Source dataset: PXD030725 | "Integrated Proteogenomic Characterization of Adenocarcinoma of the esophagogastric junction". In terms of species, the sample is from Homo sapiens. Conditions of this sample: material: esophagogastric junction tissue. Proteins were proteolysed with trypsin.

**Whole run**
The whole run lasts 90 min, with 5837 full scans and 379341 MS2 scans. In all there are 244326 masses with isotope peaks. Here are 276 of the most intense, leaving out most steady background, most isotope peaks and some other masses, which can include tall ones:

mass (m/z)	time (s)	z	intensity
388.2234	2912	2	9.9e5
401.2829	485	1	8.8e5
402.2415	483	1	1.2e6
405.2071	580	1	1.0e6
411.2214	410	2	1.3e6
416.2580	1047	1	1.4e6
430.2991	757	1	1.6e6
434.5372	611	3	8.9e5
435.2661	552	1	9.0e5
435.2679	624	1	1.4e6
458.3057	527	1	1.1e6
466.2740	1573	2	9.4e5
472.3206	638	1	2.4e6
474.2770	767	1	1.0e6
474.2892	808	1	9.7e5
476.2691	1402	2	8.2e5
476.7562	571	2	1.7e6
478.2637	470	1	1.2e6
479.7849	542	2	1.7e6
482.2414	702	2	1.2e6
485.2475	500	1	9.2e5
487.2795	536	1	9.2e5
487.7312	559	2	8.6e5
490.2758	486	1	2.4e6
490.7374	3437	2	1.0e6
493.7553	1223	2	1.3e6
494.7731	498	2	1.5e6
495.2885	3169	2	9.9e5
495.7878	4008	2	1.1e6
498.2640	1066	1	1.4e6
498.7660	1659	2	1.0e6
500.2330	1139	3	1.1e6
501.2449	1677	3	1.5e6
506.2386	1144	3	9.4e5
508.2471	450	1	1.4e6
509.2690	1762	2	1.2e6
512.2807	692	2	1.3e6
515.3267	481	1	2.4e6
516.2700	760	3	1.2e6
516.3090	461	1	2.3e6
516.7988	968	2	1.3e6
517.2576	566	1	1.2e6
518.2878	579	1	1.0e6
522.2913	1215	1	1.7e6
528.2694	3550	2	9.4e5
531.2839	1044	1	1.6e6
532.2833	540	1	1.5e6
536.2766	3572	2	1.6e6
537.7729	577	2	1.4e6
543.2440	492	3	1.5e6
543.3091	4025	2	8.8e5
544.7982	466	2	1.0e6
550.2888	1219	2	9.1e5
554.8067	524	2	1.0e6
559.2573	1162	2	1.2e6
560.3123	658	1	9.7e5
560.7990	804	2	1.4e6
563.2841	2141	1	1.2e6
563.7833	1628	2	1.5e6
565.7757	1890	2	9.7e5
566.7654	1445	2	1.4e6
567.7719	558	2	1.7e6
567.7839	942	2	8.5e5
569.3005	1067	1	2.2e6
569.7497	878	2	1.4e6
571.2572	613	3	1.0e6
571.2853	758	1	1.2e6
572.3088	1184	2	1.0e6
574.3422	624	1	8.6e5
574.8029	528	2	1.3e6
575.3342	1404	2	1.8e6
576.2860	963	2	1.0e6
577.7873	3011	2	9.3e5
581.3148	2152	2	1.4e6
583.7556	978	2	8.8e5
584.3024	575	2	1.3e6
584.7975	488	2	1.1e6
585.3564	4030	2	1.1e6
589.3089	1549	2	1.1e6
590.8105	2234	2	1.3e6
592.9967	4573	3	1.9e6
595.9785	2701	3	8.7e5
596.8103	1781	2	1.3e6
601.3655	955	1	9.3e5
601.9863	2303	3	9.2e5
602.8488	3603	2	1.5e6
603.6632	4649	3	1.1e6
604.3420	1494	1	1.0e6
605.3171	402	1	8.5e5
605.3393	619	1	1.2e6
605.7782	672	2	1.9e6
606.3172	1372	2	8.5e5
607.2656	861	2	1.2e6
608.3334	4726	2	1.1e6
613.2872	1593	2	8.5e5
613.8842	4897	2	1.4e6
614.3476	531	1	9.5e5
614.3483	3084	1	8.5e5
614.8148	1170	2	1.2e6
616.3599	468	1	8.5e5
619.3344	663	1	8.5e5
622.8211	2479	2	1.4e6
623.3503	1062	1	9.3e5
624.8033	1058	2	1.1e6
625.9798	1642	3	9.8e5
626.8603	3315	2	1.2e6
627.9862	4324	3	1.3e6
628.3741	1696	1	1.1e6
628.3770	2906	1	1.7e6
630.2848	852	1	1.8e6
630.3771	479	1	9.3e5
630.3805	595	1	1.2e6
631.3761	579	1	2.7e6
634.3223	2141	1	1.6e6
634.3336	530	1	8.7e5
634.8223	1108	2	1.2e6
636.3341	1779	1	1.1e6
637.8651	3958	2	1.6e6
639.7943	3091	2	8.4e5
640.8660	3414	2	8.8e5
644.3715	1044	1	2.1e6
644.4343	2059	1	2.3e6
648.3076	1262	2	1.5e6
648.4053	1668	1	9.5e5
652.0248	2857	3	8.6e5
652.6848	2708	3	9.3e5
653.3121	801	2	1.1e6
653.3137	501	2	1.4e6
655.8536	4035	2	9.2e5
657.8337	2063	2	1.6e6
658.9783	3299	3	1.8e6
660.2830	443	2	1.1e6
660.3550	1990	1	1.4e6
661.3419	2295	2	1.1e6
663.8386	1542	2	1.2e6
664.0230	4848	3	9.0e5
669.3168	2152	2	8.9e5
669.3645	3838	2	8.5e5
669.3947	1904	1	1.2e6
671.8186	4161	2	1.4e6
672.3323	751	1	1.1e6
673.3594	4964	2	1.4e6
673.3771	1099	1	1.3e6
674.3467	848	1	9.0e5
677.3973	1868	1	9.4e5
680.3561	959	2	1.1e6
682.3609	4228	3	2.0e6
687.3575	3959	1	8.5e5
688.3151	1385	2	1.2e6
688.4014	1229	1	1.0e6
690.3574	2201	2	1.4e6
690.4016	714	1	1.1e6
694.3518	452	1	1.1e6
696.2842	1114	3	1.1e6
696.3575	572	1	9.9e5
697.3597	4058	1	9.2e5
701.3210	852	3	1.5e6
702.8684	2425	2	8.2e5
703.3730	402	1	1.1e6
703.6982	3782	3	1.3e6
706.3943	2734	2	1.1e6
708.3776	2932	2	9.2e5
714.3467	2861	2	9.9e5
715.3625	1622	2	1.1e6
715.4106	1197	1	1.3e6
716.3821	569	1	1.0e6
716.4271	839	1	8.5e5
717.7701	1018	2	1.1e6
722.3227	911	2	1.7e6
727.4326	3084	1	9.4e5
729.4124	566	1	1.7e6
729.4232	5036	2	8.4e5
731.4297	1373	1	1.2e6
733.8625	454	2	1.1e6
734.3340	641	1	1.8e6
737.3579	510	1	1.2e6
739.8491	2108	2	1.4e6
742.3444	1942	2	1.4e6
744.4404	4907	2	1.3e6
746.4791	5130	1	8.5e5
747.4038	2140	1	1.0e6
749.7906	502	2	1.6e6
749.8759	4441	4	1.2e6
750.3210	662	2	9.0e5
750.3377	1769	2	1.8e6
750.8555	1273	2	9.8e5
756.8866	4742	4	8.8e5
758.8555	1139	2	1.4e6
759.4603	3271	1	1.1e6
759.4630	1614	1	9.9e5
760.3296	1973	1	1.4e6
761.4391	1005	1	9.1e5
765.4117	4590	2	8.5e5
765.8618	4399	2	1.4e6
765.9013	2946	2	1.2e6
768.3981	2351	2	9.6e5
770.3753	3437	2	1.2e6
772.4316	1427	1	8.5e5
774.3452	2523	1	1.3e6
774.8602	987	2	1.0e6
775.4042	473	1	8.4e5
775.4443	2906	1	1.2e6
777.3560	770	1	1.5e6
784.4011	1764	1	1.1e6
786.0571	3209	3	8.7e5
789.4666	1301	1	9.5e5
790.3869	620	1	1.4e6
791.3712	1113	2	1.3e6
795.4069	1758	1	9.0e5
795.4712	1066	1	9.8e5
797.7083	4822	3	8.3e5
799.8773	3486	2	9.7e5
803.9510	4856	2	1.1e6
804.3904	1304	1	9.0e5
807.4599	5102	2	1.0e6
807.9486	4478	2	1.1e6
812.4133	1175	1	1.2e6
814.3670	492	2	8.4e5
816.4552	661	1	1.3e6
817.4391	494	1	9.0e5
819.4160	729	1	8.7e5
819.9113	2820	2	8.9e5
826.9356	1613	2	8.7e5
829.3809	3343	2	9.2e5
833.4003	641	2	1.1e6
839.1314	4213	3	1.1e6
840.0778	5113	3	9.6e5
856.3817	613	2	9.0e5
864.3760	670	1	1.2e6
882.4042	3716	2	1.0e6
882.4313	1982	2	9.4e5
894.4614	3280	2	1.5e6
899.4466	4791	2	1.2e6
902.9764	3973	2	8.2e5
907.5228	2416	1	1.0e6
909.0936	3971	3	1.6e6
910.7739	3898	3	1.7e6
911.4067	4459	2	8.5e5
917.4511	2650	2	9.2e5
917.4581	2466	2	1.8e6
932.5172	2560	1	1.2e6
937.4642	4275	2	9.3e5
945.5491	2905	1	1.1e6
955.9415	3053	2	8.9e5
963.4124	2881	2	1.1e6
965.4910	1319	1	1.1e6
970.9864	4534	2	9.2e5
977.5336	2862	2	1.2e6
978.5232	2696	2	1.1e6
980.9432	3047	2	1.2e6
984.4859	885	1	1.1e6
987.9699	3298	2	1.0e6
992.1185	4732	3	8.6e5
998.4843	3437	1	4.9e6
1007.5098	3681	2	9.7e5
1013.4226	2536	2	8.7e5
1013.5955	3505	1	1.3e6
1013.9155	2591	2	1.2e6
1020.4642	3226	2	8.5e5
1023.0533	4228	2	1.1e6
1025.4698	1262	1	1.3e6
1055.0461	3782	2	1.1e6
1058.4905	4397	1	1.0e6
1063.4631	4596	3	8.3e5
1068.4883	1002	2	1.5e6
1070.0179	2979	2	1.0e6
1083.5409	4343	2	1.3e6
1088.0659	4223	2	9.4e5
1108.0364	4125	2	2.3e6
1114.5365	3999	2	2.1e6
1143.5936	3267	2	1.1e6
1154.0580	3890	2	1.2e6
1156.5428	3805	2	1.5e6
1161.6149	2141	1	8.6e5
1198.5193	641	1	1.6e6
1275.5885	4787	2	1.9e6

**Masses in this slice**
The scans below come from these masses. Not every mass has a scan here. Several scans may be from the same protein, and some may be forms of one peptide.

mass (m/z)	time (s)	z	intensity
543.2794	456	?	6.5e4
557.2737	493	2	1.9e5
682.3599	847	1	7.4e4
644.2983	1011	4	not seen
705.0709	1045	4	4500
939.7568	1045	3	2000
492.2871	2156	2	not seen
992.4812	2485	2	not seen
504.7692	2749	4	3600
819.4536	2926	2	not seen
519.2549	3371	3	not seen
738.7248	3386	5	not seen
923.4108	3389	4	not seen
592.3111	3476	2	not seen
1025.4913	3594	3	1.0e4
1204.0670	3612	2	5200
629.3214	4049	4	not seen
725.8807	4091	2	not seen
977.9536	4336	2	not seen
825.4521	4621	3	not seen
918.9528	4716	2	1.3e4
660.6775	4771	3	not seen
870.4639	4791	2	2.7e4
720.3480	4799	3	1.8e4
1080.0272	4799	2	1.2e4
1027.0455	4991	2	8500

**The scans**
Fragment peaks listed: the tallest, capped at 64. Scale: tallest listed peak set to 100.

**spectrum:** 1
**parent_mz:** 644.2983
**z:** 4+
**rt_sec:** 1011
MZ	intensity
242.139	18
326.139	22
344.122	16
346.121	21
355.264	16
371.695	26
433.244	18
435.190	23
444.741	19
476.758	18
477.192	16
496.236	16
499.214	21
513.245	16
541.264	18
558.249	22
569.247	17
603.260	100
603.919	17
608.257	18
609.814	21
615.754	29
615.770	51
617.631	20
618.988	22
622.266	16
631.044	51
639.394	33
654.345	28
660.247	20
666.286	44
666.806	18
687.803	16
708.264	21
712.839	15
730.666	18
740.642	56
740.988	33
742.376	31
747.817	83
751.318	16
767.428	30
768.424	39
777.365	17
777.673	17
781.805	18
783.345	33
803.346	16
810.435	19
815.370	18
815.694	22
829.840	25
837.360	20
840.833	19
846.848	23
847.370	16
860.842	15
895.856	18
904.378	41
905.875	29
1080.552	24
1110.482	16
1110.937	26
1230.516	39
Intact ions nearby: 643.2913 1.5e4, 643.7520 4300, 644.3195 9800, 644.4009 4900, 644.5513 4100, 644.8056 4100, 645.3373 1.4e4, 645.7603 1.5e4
Best match: LLKPGEEPSEYTDEEDTKDHNK, probable, 90%
Interpreted peaks: 513.25 y4; 742.38 y6; 371.70 y6^2; 558.25 y9^2; 1230.52 y10; 615.77 y10^2; 666.29 y11^2; 747.82 y12^2; 904.38 y15^2; 603.26 y15^3; 740.64 y19^3; 783.35 y20^3; 355.26 b3; 767.43 b7; 1080.55 b10; 803.35 y13-H2O^2; 846.85 y14-H2O^2; 895.86 y15-NH3^2; 346.12 internal TDE

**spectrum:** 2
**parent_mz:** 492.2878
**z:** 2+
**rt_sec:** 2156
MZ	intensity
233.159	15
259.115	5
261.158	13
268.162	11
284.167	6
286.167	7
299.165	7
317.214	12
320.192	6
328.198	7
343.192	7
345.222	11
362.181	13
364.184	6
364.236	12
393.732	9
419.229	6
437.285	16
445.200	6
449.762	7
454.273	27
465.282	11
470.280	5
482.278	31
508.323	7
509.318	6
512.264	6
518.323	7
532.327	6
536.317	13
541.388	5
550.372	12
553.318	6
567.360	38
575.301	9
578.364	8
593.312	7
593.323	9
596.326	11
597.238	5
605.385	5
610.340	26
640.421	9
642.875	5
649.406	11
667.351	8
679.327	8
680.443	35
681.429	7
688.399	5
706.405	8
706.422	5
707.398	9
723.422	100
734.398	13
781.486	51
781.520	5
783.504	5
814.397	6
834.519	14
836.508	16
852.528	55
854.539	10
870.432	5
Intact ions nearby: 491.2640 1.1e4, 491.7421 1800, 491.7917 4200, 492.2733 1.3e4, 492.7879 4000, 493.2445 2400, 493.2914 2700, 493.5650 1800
Best match: FLLQHLGR, secure, 99%
Interpreted peaks: 345.22 y3; 482.28 y4; 610.34 y5; 723.42 y6; 836.51 y7; 261.16 b2; 328.20 y3-NH3; 593.31 y5-NH3; 706.41 y6-NH3; 233.16 a2

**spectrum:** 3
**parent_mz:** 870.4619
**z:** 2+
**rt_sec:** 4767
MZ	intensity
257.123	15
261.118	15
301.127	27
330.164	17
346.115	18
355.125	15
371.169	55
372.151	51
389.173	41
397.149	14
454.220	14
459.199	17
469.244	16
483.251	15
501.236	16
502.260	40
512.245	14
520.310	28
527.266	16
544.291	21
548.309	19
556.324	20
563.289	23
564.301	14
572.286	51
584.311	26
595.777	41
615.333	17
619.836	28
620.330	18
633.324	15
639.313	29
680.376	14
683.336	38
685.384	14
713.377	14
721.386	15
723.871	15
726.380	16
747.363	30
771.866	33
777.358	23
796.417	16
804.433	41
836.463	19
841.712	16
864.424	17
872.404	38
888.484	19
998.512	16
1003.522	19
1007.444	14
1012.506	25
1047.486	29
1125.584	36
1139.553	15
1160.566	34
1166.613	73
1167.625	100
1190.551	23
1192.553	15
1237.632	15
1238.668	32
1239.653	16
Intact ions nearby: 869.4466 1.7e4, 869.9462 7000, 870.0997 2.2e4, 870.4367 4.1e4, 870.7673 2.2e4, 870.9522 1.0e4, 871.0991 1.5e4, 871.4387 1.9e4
Best match: APVNTAELTDLLIQQN, secure, 99%
Interpreted peaks: 261.12 y2; 389.17 y3; 502.26 y4; 483.25 b5; 683.34 b7; 796.42 b8; 1012.51 b10; 1125.58 b11; 1238.67 b12; 371.17 y3-H2O; 372.15 y3-NH3; 1239.65 y11-H2O; 330.16 internal LTD

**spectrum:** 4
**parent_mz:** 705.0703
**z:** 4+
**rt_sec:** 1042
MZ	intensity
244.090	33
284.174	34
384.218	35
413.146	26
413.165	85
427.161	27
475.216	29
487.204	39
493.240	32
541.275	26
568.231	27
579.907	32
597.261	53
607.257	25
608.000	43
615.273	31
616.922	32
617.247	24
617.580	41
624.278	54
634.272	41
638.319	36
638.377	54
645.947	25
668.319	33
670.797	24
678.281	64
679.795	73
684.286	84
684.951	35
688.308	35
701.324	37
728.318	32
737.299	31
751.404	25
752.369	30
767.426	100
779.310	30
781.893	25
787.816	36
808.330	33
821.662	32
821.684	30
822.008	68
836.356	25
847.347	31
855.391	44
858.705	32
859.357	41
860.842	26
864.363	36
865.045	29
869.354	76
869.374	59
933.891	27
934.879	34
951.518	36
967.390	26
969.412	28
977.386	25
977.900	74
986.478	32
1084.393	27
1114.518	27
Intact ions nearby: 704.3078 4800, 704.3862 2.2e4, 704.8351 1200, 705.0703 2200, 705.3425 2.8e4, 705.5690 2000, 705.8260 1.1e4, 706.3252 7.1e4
Against scan 1, this peptide measures about 243.09 Da heavier. Recurring here: scan 1's b7. Shifted by that mass, divided by the ion's charge: that scan's y6^2 to 493.24 (y8^2 here), y9^2 to 679.80 (y11^2 here), y10^2 to 737.30 (y12^2 here), y12^2 to 869.35 (y14^2 here), y15^3 to 684.29 (y17^3 here).
Best match: LLKPGEEPSEYTDEEDTKDHNKQD, probable, 90%
Interpreted peaks: 493.24 y8^2; 615.27 y10^2; 679.80 y11^2; 737.30 y12^2; 869.35 y14^2; 579.91 y14^3; 933.89 y15^2; 977.39 y16^2; 684.29 y17^3; 821.68 y21^3; 864.36 y22^3; 638.38 b6; 767.43 b7; 384.22 b7^2; 951.52 b9; 244.09 y2-H2O; 624.28 y5-NH3; 670.80 y11-H2O^2; 779.31 y13-NH3^2; 860.84 y14-NH3^2; 413.17 internal PGEE

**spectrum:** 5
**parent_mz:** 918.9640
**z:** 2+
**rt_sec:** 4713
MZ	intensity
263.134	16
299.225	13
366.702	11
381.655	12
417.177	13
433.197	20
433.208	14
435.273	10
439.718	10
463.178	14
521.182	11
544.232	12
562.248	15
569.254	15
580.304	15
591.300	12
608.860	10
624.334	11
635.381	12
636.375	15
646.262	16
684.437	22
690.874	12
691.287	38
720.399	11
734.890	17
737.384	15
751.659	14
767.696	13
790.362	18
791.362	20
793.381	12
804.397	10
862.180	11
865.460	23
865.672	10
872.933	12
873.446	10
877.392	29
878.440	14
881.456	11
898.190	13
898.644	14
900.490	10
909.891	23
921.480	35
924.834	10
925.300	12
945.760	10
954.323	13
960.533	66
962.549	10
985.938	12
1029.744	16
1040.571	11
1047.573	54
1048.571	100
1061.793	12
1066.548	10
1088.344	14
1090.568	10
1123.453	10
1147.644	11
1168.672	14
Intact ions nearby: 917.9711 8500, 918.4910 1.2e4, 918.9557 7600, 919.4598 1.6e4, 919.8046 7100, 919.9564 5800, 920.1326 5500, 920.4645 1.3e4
Best match: VAFDEEVSPEVVEIFK, probable, 90%
Interpreted peaks: 635.38 y5; 960.53 y8; 1047.57 y9; 433.21 b4; 562.25 b5; 691.29 b6; 790.36 b7; 877.39 b8; 544.23 b5-H2O; 463.18 internal AFDE

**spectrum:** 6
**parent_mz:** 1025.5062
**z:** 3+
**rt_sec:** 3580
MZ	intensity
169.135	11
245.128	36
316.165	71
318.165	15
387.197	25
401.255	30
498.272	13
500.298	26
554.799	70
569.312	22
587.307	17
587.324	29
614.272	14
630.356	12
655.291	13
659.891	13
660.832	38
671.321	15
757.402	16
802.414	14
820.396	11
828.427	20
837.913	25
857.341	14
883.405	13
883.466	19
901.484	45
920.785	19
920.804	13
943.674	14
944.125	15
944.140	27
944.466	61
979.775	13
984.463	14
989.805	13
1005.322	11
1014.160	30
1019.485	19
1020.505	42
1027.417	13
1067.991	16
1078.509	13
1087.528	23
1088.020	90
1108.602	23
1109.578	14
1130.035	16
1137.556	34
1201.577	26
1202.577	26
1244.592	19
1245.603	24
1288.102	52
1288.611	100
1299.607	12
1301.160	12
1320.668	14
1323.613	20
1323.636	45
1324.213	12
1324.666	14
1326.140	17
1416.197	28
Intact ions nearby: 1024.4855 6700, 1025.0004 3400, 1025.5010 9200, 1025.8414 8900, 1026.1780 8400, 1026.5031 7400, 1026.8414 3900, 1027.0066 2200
Best match: IMALASSQVGEDSLSHQPDPAIGVHLMDR, probable, 90%
Interpreted peaks: 671.32 y5; 1108.60 y10; 554.80 y10^2; 1320.67 y12; 660.83 y12^2; 1244.59 y23^2; 1288.10 y24^2; 1323.64 y25^2; 944.13 y27^3; 245.13 b2; 316.17 b3; 500.30 b5; 587.32 b6; 802.41 b8; 901.48 b9; 1087.53 b11; 1202.58 b12; 1067.99 b21^2; 1078.51 y20-H2O^2; 569.31 b6-H2O; 883.47 b9-H2O; 1019.49 p-H2O^3; 1288.61 y24^2+i

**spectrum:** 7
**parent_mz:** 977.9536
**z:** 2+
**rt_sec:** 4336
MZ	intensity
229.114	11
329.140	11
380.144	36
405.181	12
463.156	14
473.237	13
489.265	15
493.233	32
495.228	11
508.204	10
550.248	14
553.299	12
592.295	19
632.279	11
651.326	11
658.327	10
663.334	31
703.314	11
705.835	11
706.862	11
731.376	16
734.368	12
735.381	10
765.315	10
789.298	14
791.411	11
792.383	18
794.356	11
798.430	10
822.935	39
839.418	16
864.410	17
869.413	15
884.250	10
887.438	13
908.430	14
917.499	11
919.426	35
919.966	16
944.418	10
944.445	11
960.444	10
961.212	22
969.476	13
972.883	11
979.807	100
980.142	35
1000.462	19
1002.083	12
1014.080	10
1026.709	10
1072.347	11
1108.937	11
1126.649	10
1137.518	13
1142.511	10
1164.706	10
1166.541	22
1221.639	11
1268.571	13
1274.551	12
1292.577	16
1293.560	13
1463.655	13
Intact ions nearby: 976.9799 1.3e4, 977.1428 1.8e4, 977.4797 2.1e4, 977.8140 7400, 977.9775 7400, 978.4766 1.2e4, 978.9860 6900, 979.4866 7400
Best match: SEYIVAEYDAYFEEVK, probable, 90%
Interpreted peaks: 651.33 y5; 1000.46 y8; 1292.58 y10; 380.14 b3; 493.23 b4; 592.30 b5; 663.33 b6; 792.38 b7; 1274.55 y10-H2O

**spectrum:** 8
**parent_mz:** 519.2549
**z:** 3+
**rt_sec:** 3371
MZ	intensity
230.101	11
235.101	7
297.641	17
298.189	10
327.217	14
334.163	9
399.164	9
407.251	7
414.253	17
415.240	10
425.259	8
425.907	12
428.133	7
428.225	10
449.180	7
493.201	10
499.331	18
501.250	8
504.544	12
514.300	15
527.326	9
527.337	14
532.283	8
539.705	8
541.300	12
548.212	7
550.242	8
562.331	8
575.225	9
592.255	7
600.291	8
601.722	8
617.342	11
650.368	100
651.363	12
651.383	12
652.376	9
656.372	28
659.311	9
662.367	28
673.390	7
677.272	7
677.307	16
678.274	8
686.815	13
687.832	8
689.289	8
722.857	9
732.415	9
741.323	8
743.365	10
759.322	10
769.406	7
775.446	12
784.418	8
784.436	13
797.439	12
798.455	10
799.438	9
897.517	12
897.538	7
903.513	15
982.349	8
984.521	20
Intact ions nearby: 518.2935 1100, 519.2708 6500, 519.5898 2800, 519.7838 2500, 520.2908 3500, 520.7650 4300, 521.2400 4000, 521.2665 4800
Best match: ALGDSEWFPQLHR, probable, 90%
Interpreted peaks: 425.26 y3; 650.37 y5; 797.44 y6; 600.29 y9^2; 759.32 b7; 407.25 y3-H2O; 677.31 y11-H2O^2; 741.32 b7-H2O

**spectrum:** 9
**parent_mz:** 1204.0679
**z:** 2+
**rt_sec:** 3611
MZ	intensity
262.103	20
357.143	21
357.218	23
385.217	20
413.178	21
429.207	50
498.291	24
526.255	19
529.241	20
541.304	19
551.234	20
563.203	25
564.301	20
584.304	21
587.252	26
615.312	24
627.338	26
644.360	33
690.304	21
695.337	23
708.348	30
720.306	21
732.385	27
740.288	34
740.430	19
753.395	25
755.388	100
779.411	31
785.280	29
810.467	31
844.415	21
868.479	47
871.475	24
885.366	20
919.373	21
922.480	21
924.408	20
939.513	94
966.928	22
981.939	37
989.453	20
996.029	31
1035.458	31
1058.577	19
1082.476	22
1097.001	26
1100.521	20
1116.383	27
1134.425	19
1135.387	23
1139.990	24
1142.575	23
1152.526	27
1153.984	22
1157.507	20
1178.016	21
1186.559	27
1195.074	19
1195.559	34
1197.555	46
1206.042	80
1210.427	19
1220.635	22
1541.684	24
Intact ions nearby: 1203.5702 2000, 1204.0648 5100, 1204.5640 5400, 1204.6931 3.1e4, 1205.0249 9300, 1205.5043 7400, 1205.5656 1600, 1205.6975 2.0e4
Best match: LLEAAEQLAQTGEC[Carbamidomethyl]DPEEIYK, probable, 90%
Interpreted peaks: 498.29 b5; 627.34 b6; 755.39 b7; 868.48 b8; 939.51 b9; 1035.46 y8-H2O; 981.94 y17-H2O^2; 1082.48 y19-NH3^2; 922.48 b9-NH3; 1195.07 p-H2O^2; 1195.56 p-NH3^2

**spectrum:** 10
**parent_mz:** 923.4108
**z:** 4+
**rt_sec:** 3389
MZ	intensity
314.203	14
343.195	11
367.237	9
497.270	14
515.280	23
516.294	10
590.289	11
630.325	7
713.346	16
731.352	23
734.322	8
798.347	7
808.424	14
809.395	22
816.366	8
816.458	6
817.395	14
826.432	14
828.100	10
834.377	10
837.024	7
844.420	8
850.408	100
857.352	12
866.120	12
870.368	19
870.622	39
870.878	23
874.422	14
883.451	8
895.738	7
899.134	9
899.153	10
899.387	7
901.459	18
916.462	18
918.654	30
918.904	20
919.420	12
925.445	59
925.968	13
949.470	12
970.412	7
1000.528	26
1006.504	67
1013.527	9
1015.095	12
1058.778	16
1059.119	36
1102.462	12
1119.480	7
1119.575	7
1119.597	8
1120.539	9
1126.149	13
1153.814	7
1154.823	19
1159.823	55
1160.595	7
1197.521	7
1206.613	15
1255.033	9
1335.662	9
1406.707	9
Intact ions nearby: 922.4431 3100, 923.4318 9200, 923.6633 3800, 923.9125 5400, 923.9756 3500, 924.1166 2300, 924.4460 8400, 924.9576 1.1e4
Best match: VLTAMNQTWHPEHFFC[Carbamidomethyl]SHC[Carbamidomethyl]GEVFGAEGFHEK picked at isotope +1, uncertain, 55%
Interpreted peaks: 817.40 y7; 874.42 y8; 1120.54 y10; 1058.78 y26^3; 1102.46 y27^3; 1126.15 y28^3; 1159.82 y29^3; 1197.52 y30^3; 314.20 b3; 516.29 b5; 630.33 b6; 857.35 b21^3; 367.24 b4-H2O; 918.65 p-H2O^4; 918.90 p-NH3^4; 1059.12 y26^3+i

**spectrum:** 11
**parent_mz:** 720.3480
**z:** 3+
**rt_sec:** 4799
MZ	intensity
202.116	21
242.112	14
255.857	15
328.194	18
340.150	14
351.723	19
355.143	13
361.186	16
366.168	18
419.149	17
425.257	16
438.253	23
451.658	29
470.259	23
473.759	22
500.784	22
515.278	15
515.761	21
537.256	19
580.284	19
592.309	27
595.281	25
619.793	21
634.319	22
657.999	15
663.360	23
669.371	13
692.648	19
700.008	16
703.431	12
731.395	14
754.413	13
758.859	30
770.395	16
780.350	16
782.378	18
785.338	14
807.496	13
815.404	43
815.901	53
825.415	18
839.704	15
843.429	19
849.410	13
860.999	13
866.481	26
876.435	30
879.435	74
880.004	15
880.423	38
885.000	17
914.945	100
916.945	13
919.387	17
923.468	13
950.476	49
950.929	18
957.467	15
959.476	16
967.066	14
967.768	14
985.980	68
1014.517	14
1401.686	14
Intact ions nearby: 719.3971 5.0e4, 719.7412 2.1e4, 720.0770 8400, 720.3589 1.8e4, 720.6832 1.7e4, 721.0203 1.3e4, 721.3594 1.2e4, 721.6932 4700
Best match: TSAAAQLDELMAHLTEMQAK, probable, 90%
Interpreted peaks: 957.47 y8; 580.28 y10^2; 1401.69 y12; 758.86 y13^2; 815.40 y14^2; 879.44 y15^2; 914.95 y16^2; 950.48 y17^2; 985.98 y18^2; 242.11 b3-H2O; 815.90 y14^2+i

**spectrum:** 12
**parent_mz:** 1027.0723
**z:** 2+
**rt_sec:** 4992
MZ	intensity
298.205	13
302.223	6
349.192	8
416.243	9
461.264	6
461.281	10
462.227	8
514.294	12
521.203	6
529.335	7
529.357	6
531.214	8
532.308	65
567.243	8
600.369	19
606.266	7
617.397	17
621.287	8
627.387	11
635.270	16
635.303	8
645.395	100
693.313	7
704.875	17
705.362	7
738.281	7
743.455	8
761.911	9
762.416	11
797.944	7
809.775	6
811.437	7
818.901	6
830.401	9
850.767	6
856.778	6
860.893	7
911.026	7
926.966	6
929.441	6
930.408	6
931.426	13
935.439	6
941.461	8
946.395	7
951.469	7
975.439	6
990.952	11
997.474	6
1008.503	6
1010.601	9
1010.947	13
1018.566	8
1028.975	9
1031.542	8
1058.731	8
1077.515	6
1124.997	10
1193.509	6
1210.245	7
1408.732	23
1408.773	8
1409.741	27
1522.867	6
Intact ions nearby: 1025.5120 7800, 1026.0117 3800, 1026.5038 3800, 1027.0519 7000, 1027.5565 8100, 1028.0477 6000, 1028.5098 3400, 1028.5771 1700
Best match: SFLLALPAPLVTPEASAEAR, uncertain, 60%
Interpreted peaks: 830.40 y8; 1408.73 y14; 704.88 y14^2; 461.28 b4; 532.31 b5; 645.40 b6; 514.29 b5-H2O; 627.39 b6-H2O; 617.40 a6; 1018.57 p-NH3^2; 1409.74 y14+i

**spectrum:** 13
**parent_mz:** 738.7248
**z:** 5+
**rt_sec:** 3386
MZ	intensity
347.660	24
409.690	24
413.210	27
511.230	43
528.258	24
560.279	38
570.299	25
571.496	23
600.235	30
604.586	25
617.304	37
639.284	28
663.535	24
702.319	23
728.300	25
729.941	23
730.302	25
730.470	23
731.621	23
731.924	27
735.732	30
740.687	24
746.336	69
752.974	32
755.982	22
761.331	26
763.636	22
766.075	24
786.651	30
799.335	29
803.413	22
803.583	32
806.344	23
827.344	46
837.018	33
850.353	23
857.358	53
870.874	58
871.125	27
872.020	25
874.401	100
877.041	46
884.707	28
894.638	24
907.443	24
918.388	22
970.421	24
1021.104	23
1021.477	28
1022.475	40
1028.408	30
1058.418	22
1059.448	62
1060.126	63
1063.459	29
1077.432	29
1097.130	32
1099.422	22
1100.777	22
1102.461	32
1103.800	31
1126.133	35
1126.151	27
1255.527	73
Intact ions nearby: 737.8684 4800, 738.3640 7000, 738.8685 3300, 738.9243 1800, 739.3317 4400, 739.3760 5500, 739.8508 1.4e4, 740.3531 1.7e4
Best match: VLTAMNQTWHPEHFFC[Carbamidomethyl]SHC[Carbamidomethyl]GEVFGAEGFHEK, probable, 90%
Interpreted peaks: 413.21 y3; 560.28 y4; 617.30 y5; 746.34 y6; 874.40 y8; 1021.48 y9; 761.33 y19^3; 1102.46 y27^3; 1126.15 y28^3; 857.36 b21^3; 511.23 internal PEHF

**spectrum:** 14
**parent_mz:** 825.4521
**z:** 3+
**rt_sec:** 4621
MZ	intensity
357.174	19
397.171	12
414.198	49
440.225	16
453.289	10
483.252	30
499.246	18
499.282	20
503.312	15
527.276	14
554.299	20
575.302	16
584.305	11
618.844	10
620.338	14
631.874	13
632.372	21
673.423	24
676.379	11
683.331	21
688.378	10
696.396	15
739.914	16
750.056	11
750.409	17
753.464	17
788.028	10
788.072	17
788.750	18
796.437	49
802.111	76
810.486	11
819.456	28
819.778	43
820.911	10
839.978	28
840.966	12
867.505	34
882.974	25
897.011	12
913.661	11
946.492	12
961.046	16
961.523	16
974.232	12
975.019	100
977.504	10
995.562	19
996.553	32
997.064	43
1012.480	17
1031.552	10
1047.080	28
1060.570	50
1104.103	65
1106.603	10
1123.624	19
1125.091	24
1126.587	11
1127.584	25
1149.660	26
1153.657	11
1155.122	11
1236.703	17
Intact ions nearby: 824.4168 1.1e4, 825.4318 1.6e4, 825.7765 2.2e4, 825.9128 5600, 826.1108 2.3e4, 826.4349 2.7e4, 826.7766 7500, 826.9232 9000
Compared with scan 3, this peptide measures about 734.43 Da heavier. Recurring here: scan 3's b5 and b7. Shifted by that mass: that scan's y2 to 995.56 (y9 here), y4 to 1236.70 (y11 here).
Best match: APVNTAELTDLLIQQNHIGSVIK, secure, 99%
Interpreted peaks: 503.31 y5; 753.46 y7; 867.51 y8; 995.56 y9; 1123.62 y10; 1236.70 y11; 839.98 y15^2; 961.05 y17^2; 996.55 y18^2; 1047.08 y19^2; 1104.10 y20^2; 1153.66 y21^2; 483.25 b5; 554.30 b6; 683.33 b7; 1012.48 b10; 1106.60 y10-NH3; 819.46 p-H2O^3; 819.78 p-NH3^3
Apparently also in the isolation window: INEGIGQGDLSELPELHALTAGLK, 3+, precursor 825.77. Ions: 357.17 b3; 414.20 b4; 584.31 b6; 673.42 y7; 810.49 y8; 1149.66 y11

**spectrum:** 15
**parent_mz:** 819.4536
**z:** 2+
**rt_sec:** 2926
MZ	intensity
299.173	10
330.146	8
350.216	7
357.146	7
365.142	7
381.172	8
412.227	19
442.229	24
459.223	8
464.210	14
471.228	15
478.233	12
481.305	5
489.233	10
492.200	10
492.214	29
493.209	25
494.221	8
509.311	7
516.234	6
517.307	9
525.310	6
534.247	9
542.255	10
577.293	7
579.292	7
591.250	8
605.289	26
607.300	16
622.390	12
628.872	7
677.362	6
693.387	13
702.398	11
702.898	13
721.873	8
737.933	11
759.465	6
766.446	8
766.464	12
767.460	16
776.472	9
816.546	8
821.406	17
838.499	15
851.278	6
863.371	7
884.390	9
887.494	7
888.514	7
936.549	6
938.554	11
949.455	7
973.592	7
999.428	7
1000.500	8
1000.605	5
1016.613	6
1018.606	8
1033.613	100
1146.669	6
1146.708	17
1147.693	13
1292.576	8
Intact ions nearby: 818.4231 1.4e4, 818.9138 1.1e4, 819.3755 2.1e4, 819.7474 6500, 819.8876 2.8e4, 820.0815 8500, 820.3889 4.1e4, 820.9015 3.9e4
Best match: YAEQLPVAQIIHQK, secure, 99%
Interpreted peaks: 412.23 y3; 525.31 y4; 766.46 y6; 936.55 y8; 1033.61 y9; 517.31 y9^2; 1146.71 y10; 702.40 y12^2; 737.93 y13^2; 492.21 b4; 605.29 b5; 1000.50 b9; 693.39 y12-H2O^2; 464.21 a4; 577.29 a5; 442.23 internal AEQL; 622.39 internal PVAQII; 702.90 y12^2+i

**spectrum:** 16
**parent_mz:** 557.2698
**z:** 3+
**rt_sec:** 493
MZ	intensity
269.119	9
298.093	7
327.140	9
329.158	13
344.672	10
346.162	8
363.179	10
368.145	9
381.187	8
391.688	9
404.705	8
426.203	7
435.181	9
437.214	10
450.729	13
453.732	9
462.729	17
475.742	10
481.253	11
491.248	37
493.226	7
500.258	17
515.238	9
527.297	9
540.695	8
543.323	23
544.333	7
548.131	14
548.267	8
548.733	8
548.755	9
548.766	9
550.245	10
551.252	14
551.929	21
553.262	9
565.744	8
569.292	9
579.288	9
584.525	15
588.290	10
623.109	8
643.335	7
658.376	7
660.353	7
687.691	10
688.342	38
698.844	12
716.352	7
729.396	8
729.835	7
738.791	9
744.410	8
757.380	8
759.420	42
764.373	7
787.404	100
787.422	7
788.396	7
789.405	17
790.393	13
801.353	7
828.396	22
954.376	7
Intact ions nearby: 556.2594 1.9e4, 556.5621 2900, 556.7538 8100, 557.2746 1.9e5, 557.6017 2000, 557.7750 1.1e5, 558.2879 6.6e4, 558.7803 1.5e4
Best match: RGTLC[Carbamidomethyl]HGC[Carbamidomethyl]GQPITGR, uncertain, 60%
Interpreted peaks: 543.32 y5; 588.29 b5; 363.18 b6^2; 391.69 b7^2; 764.37 b7-H2O

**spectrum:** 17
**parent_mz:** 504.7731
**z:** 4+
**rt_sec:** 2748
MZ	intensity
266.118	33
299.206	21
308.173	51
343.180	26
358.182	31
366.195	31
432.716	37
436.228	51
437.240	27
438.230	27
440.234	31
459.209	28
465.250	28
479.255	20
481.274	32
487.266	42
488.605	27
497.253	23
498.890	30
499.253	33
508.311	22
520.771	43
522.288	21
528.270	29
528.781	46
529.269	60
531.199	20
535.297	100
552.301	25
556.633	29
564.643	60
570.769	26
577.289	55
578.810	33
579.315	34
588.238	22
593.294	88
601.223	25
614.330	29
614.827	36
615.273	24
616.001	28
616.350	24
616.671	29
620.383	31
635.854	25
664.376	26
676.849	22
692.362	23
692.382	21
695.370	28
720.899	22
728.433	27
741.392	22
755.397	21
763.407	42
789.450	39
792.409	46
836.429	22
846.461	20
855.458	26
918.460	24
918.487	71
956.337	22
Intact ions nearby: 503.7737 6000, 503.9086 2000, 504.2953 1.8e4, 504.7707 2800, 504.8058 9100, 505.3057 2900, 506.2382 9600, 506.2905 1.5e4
Best match: AVHQVLDVVHEVLHHQR, secure, 99%
Interpreted peaks: 440.23 y3; 577.29 y4; 789.45 y6; 918.49 y7; 528.27 y8^2; 741.39 y12^2; 616.00 y15^3; 308.17 b3; 436.23 b4; 535.30 b5; 763.41 b7; 481.27 b9^2; 614.33 b11^2; 846.46 y14-NH3^2; 614.83 b11^2+i

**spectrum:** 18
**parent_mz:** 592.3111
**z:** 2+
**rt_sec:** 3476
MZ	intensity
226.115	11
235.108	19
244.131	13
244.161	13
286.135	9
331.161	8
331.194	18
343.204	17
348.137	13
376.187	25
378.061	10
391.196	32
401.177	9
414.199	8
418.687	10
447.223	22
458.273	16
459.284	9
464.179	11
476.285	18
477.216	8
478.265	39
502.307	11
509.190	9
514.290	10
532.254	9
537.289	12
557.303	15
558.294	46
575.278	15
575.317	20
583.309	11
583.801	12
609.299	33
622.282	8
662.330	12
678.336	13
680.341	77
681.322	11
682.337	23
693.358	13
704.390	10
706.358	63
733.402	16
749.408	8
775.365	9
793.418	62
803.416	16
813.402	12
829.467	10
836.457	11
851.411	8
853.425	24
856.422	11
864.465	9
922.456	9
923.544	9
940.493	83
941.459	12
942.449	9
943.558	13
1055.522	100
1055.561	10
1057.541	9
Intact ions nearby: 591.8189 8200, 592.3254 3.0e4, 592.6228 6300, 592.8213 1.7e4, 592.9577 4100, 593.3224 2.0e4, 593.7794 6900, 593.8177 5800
Best match: KDFLAMFSPK, secure, 99%
Interpreted peaks: 244.16 y2; 331.19 y3; 478.27 y4; 609.30 y5; 680.34 y6; 793.42 y7; 940.49 y8; 1055.52 y9; 244.13 b2; 391.20 b3; 575.32 b5; 706.36 b6; 853.43 b7; 662.33 y6-H2O; 226.12 b2-H2O; 557.30 b5-H2O; 558.29 b5-NH3; 922.46 b8-H2O; 583.31 p-H2O^2; 583.80 p-NH3^2; 235.11 internal FS; 376.19 internal DFL; 447.22 internal DFLA

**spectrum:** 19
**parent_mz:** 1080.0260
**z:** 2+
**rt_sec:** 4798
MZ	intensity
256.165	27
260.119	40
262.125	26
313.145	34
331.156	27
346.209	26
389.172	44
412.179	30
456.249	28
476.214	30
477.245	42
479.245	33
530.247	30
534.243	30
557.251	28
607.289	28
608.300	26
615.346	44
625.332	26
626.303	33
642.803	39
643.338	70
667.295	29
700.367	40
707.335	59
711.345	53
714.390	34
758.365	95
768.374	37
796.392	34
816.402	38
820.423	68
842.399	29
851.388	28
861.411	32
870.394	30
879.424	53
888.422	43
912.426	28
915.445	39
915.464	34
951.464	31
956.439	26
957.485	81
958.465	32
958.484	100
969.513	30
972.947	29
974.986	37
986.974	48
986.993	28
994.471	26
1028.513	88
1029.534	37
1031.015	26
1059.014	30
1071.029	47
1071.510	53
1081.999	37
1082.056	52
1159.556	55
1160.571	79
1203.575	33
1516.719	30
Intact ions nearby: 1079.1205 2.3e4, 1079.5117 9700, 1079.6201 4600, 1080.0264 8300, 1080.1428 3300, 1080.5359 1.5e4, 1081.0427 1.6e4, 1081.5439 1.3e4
Best match: TSAAAQLDELMAHLTEMQAK, secure, 99%
Interpreted peaks: 346.21 y3; 477.25 y4; 707.34 y6; 820.42 y7; 957.49 y8; 1028.51 y9; 1159.56 y10; 1516.72 y13; 879.42 y15^2; 260.12 b3; 331.16 b4; 530.25 b6; 643.34 b7; 758.37 b8; 313.15 b4-H2O; 625.33 b7-H2O; 626.30 b7-NH3; 870.39 b9-NH3; 768.37 b15-H2O^2; 615.35 a7; 1071.03 p-H2O^2; 1071.51 p-NH3^2

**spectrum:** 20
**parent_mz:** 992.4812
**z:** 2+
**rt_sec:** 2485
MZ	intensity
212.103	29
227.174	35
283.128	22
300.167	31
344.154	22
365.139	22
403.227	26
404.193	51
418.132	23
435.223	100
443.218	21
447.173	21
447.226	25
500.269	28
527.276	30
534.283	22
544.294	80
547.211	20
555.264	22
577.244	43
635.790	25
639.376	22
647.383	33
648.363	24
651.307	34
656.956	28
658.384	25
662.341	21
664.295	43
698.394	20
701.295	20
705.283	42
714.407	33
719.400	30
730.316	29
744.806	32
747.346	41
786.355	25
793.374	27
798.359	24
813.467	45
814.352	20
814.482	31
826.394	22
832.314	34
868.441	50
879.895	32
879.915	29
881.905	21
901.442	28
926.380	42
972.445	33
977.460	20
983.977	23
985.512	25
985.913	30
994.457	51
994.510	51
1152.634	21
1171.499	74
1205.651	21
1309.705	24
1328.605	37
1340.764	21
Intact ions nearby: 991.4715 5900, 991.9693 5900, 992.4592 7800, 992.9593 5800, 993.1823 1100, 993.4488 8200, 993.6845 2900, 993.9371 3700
Best match: LLTSELGVTEHVEGDPC[Carbamidomethyl]K, probable, 90%
Interpreted peaks: 404.19 y3; 705.28 y6; 1171.50 y10; 635.79 y11^2; 664.30 y12^2; 227.17 b2; 544.29 b5; 813.47 b8; 577.24 y10-H2O^2; 983.98 p-NH3^2

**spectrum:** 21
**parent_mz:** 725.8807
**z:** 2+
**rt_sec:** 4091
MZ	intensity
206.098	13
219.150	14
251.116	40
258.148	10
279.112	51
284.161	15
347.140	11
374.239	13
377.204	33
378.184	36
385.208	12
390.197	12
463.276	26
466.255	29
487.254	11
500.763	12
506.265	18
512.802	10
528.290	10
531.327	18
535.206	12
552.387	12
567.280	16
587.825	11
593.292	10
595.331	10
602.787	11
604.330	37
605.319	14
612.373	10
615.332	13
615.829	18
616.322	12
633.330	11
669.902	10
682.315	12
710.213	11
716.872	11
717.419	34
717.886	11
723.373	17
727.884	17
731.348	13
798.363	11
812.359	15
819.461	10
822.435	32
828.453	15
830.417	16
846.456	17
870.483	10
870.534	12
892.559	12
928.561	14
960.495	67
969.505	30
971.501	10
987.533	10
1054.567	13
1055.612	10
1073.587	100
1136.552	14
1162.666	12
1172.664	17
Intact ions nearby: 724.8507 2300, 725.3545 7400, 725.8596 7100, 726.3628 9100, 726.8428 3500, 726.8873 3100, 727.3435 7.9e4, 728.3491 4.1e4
Best match: MFVLNELVQTEK, secure, 99%
Interpreted peaks: 377.20 y3; 604.33 y5; 717.42 y6; 846.46 y7; 960.50 y8; 1073.59 y9; 1172.66 y10; 279.11 b2; 378.18 b3; 605.32 b5; 258.15 y2-H2O; 487.25 y4-H2O; 828.45 y7-H2O; 528.29 y9-H2O^2; 830.42 b7-NH3; 716.87 p-H2O^2

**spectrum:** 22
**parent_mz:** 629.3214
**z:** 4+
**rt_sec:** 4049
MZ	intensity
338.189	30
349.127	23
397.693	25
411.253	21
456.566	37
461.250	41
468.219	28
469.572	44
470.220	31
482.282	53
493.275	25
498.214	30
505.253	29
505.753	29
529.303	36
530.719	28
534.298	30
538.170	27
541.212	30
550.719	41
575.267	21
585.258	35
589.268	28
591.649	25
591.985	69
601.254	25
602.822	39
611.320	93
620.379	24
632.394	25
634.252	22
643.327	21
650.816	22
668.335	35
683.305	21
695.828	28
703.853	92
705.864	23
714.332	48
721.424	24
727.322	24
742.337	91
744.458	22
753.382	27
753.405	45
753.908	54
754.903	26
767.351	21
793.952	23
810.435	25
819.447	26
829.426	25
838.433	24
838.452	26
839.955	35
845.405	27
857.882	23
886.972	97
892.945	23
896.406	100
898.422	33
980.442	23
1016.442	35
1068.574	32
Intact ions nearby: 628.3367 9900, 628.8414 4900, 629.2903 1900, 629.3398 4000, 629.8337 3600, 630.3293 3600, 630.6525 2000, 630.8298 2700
Best match: SLHC[Carbamidomethyl]MIPGIVAMHIETLEAVHR, secure, 99%
Interpreted peaks: 411.25 y3; 482.28 y4; 611.32 y5; 534.30 y9^2; 602.82 y10^2; 668.34 y11^2; 703.85 y12^2; 469.57 y12^3; 753.41 y13^2; 838.45 y15^2; 886.97 y16^2; 591.65 y16^3; 498.21 b4; 742.34 b6; 896.41 b8; 505.25 b9^2; 845.41 b15^2; 829.43 y15-H2O^2; 505.75 b9^2+i; 753.91 y13^2+i

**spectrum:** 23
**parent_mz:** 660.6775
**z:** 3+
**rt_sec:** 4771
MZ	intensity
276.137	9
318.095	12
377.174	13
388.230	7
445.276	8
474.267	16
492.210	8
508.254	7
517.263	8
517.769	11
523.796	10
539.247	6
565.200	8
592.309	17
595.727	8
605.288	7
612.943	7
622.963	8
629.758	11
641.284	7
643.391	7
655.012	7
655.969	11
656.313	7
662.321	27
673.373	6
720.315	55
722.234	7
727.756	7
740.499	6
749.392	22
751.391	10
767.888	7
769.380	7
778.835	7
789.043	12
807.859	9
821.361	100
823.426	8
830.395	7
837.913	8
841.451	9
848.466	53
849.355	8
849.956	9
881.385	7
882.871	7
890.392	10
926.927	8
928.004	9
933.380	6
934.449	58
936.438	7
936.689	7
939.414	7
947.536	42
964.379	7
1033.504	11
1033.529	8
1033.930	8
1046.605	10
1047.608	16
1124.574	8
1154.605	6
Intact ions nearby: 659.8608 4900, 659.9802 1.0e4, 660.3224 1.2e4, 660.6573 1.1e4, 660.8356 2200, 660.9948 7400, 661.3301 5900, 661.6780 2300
Best match: KQPTFFVVVLTDIDSDR, secure, 99%
Interpreted peaks: 377.17 y3; 492.21 y4; 605.29 y5; 720.32 y6; 821.36 y7; 934.45 y8; 1033.50 y9; 517.26 y9^2; 749.39 b6; 848.47 b7; 947.54 b8; 474.27 b8^2; 1046.61 b9; 523.80 b9^2; 508.25 y9-H2O^2; 655.01 p-NH3^3; 318.10 internal DSD; 592.31 internal PTFFV

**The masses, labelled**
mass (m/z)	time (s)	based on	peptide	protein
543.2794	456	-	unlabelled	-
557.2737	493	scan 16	RGTLC[Carbamidomethyl]HGC[Carbamidomethyl]GQPITGR (uncertain)	LPXN, if the peptide is right
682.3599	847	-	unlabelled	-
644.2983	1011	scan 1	LLKPGEEPSEYTDEEDTKDHNK	PGRMC2
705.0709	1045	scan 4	LLKPGEEPSEYTDEEDTKDHNKQD	PGRMC2
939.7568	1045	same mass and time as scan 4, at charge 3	LLKPGEEPSEYTDEEDTKDHNKQD	PGRMC2
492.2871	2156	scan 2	FLLQHLGR	PIK3R2
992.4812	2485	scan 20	LLTSELGVTEHVEGDPC[Carbamidomethyl]K	KALRN
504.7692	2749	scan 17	AVHQVLDVVHEVLHHQR	KALRN
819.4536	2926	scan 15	YAEQLPVAQIIHQK	PIGK
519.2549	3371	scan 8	ALGDSEWFPQLHR	SBF2
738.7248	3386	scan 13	VLTAMNQTWHPEHFFC[Carbamidomethyl]SHC[Carbamidomethyl]GEVFGAEGFHEK	LPXN
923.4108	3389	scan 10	VLTAMNQTWHPEHFFC[Carbamidomethyl]SHC[Carbamidomethyl]GEVFGAEGFHEK picked at isotope +1 (uncertain)	LPXN, if the peptide is right
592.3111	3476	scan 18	KDFLAMFSPK	LPXN
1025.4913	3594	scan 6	IMALASSQVGEDSLSHQPDPAIGVHLMDR	PIGK
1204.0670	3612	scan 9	LLEAAEQLAQTGEC[Carbamidomethyl]DPEEIYK	KALRN
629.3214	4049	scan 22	SLHC[Carbamidomethyl]MIPGIVAMHIETLEAVHR	SBF2
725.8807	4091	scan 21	MFVLNELVQTEK	KALRN
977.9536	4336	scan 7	SEYIVAEYDAYFEEVK	KALRN
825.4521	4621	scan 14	APVNTAELTDLLIQQNHIGSVIK	BCCIP
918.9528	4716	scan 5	VAFDEEVSPEVVEIFK	SBF2
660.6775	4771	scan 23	KQPTFFVVVLTDIDSDR	SBF2
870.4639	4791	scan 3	APVNTAELTDLLIQQN	BCCIP
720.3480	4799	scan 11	TSAAAQLDELMAHLTEMQAK	LPXN
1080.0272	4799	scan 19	TSAAAQLDELMAHLTEMQAK	LPXN
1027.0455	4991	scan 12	SFLLALPAPLVTPEASAEAR (uncertain)	PIK3R2, if the peptide is right

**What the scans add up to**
- Scans 1 and 4: 2 peptides of Membrane-associated progesterone receptor component 2 (PGRMC2, O15173). These scans cover residues 200-223 of its 223 residues.
- Scans 3 and 14: 2 peptides of BRCA2 and CDKN1A-interacting protein (BCCIP, Q9P287). These scans cover residues 85-107 of its 314 residues.
- Scans 5, 8, 22 and 23: 4 peptides of Myotubularin-related protein 13 (SBF2, Q86WG5). These scans cover residues 61-77, 839-860, 982-997 and 1376-1388 of its 1849 residues.
- Scans 6 and 15: 2 peptides of GPI-anchor transamidase (PIGK, Q92643). These scans cover residues 220-248 and 345-358 of its 395 residues.
- Scans 7, 9, 17, 20 and 21: 5 peptides of Kalirin (KALRN, O60229). These scans cover residues 503-519, 597-617, 1526-1543, 1931-1942 and 2028-2043 of its 2986 residues.
- Scans 11, 13, 18 and 19: 3 peptides of Leupaxin (LPXN, O60711). These scans cover residues 87-106, 222-252 and 260-269 of its 386 residues. Scans 10 and 16 may belong here too.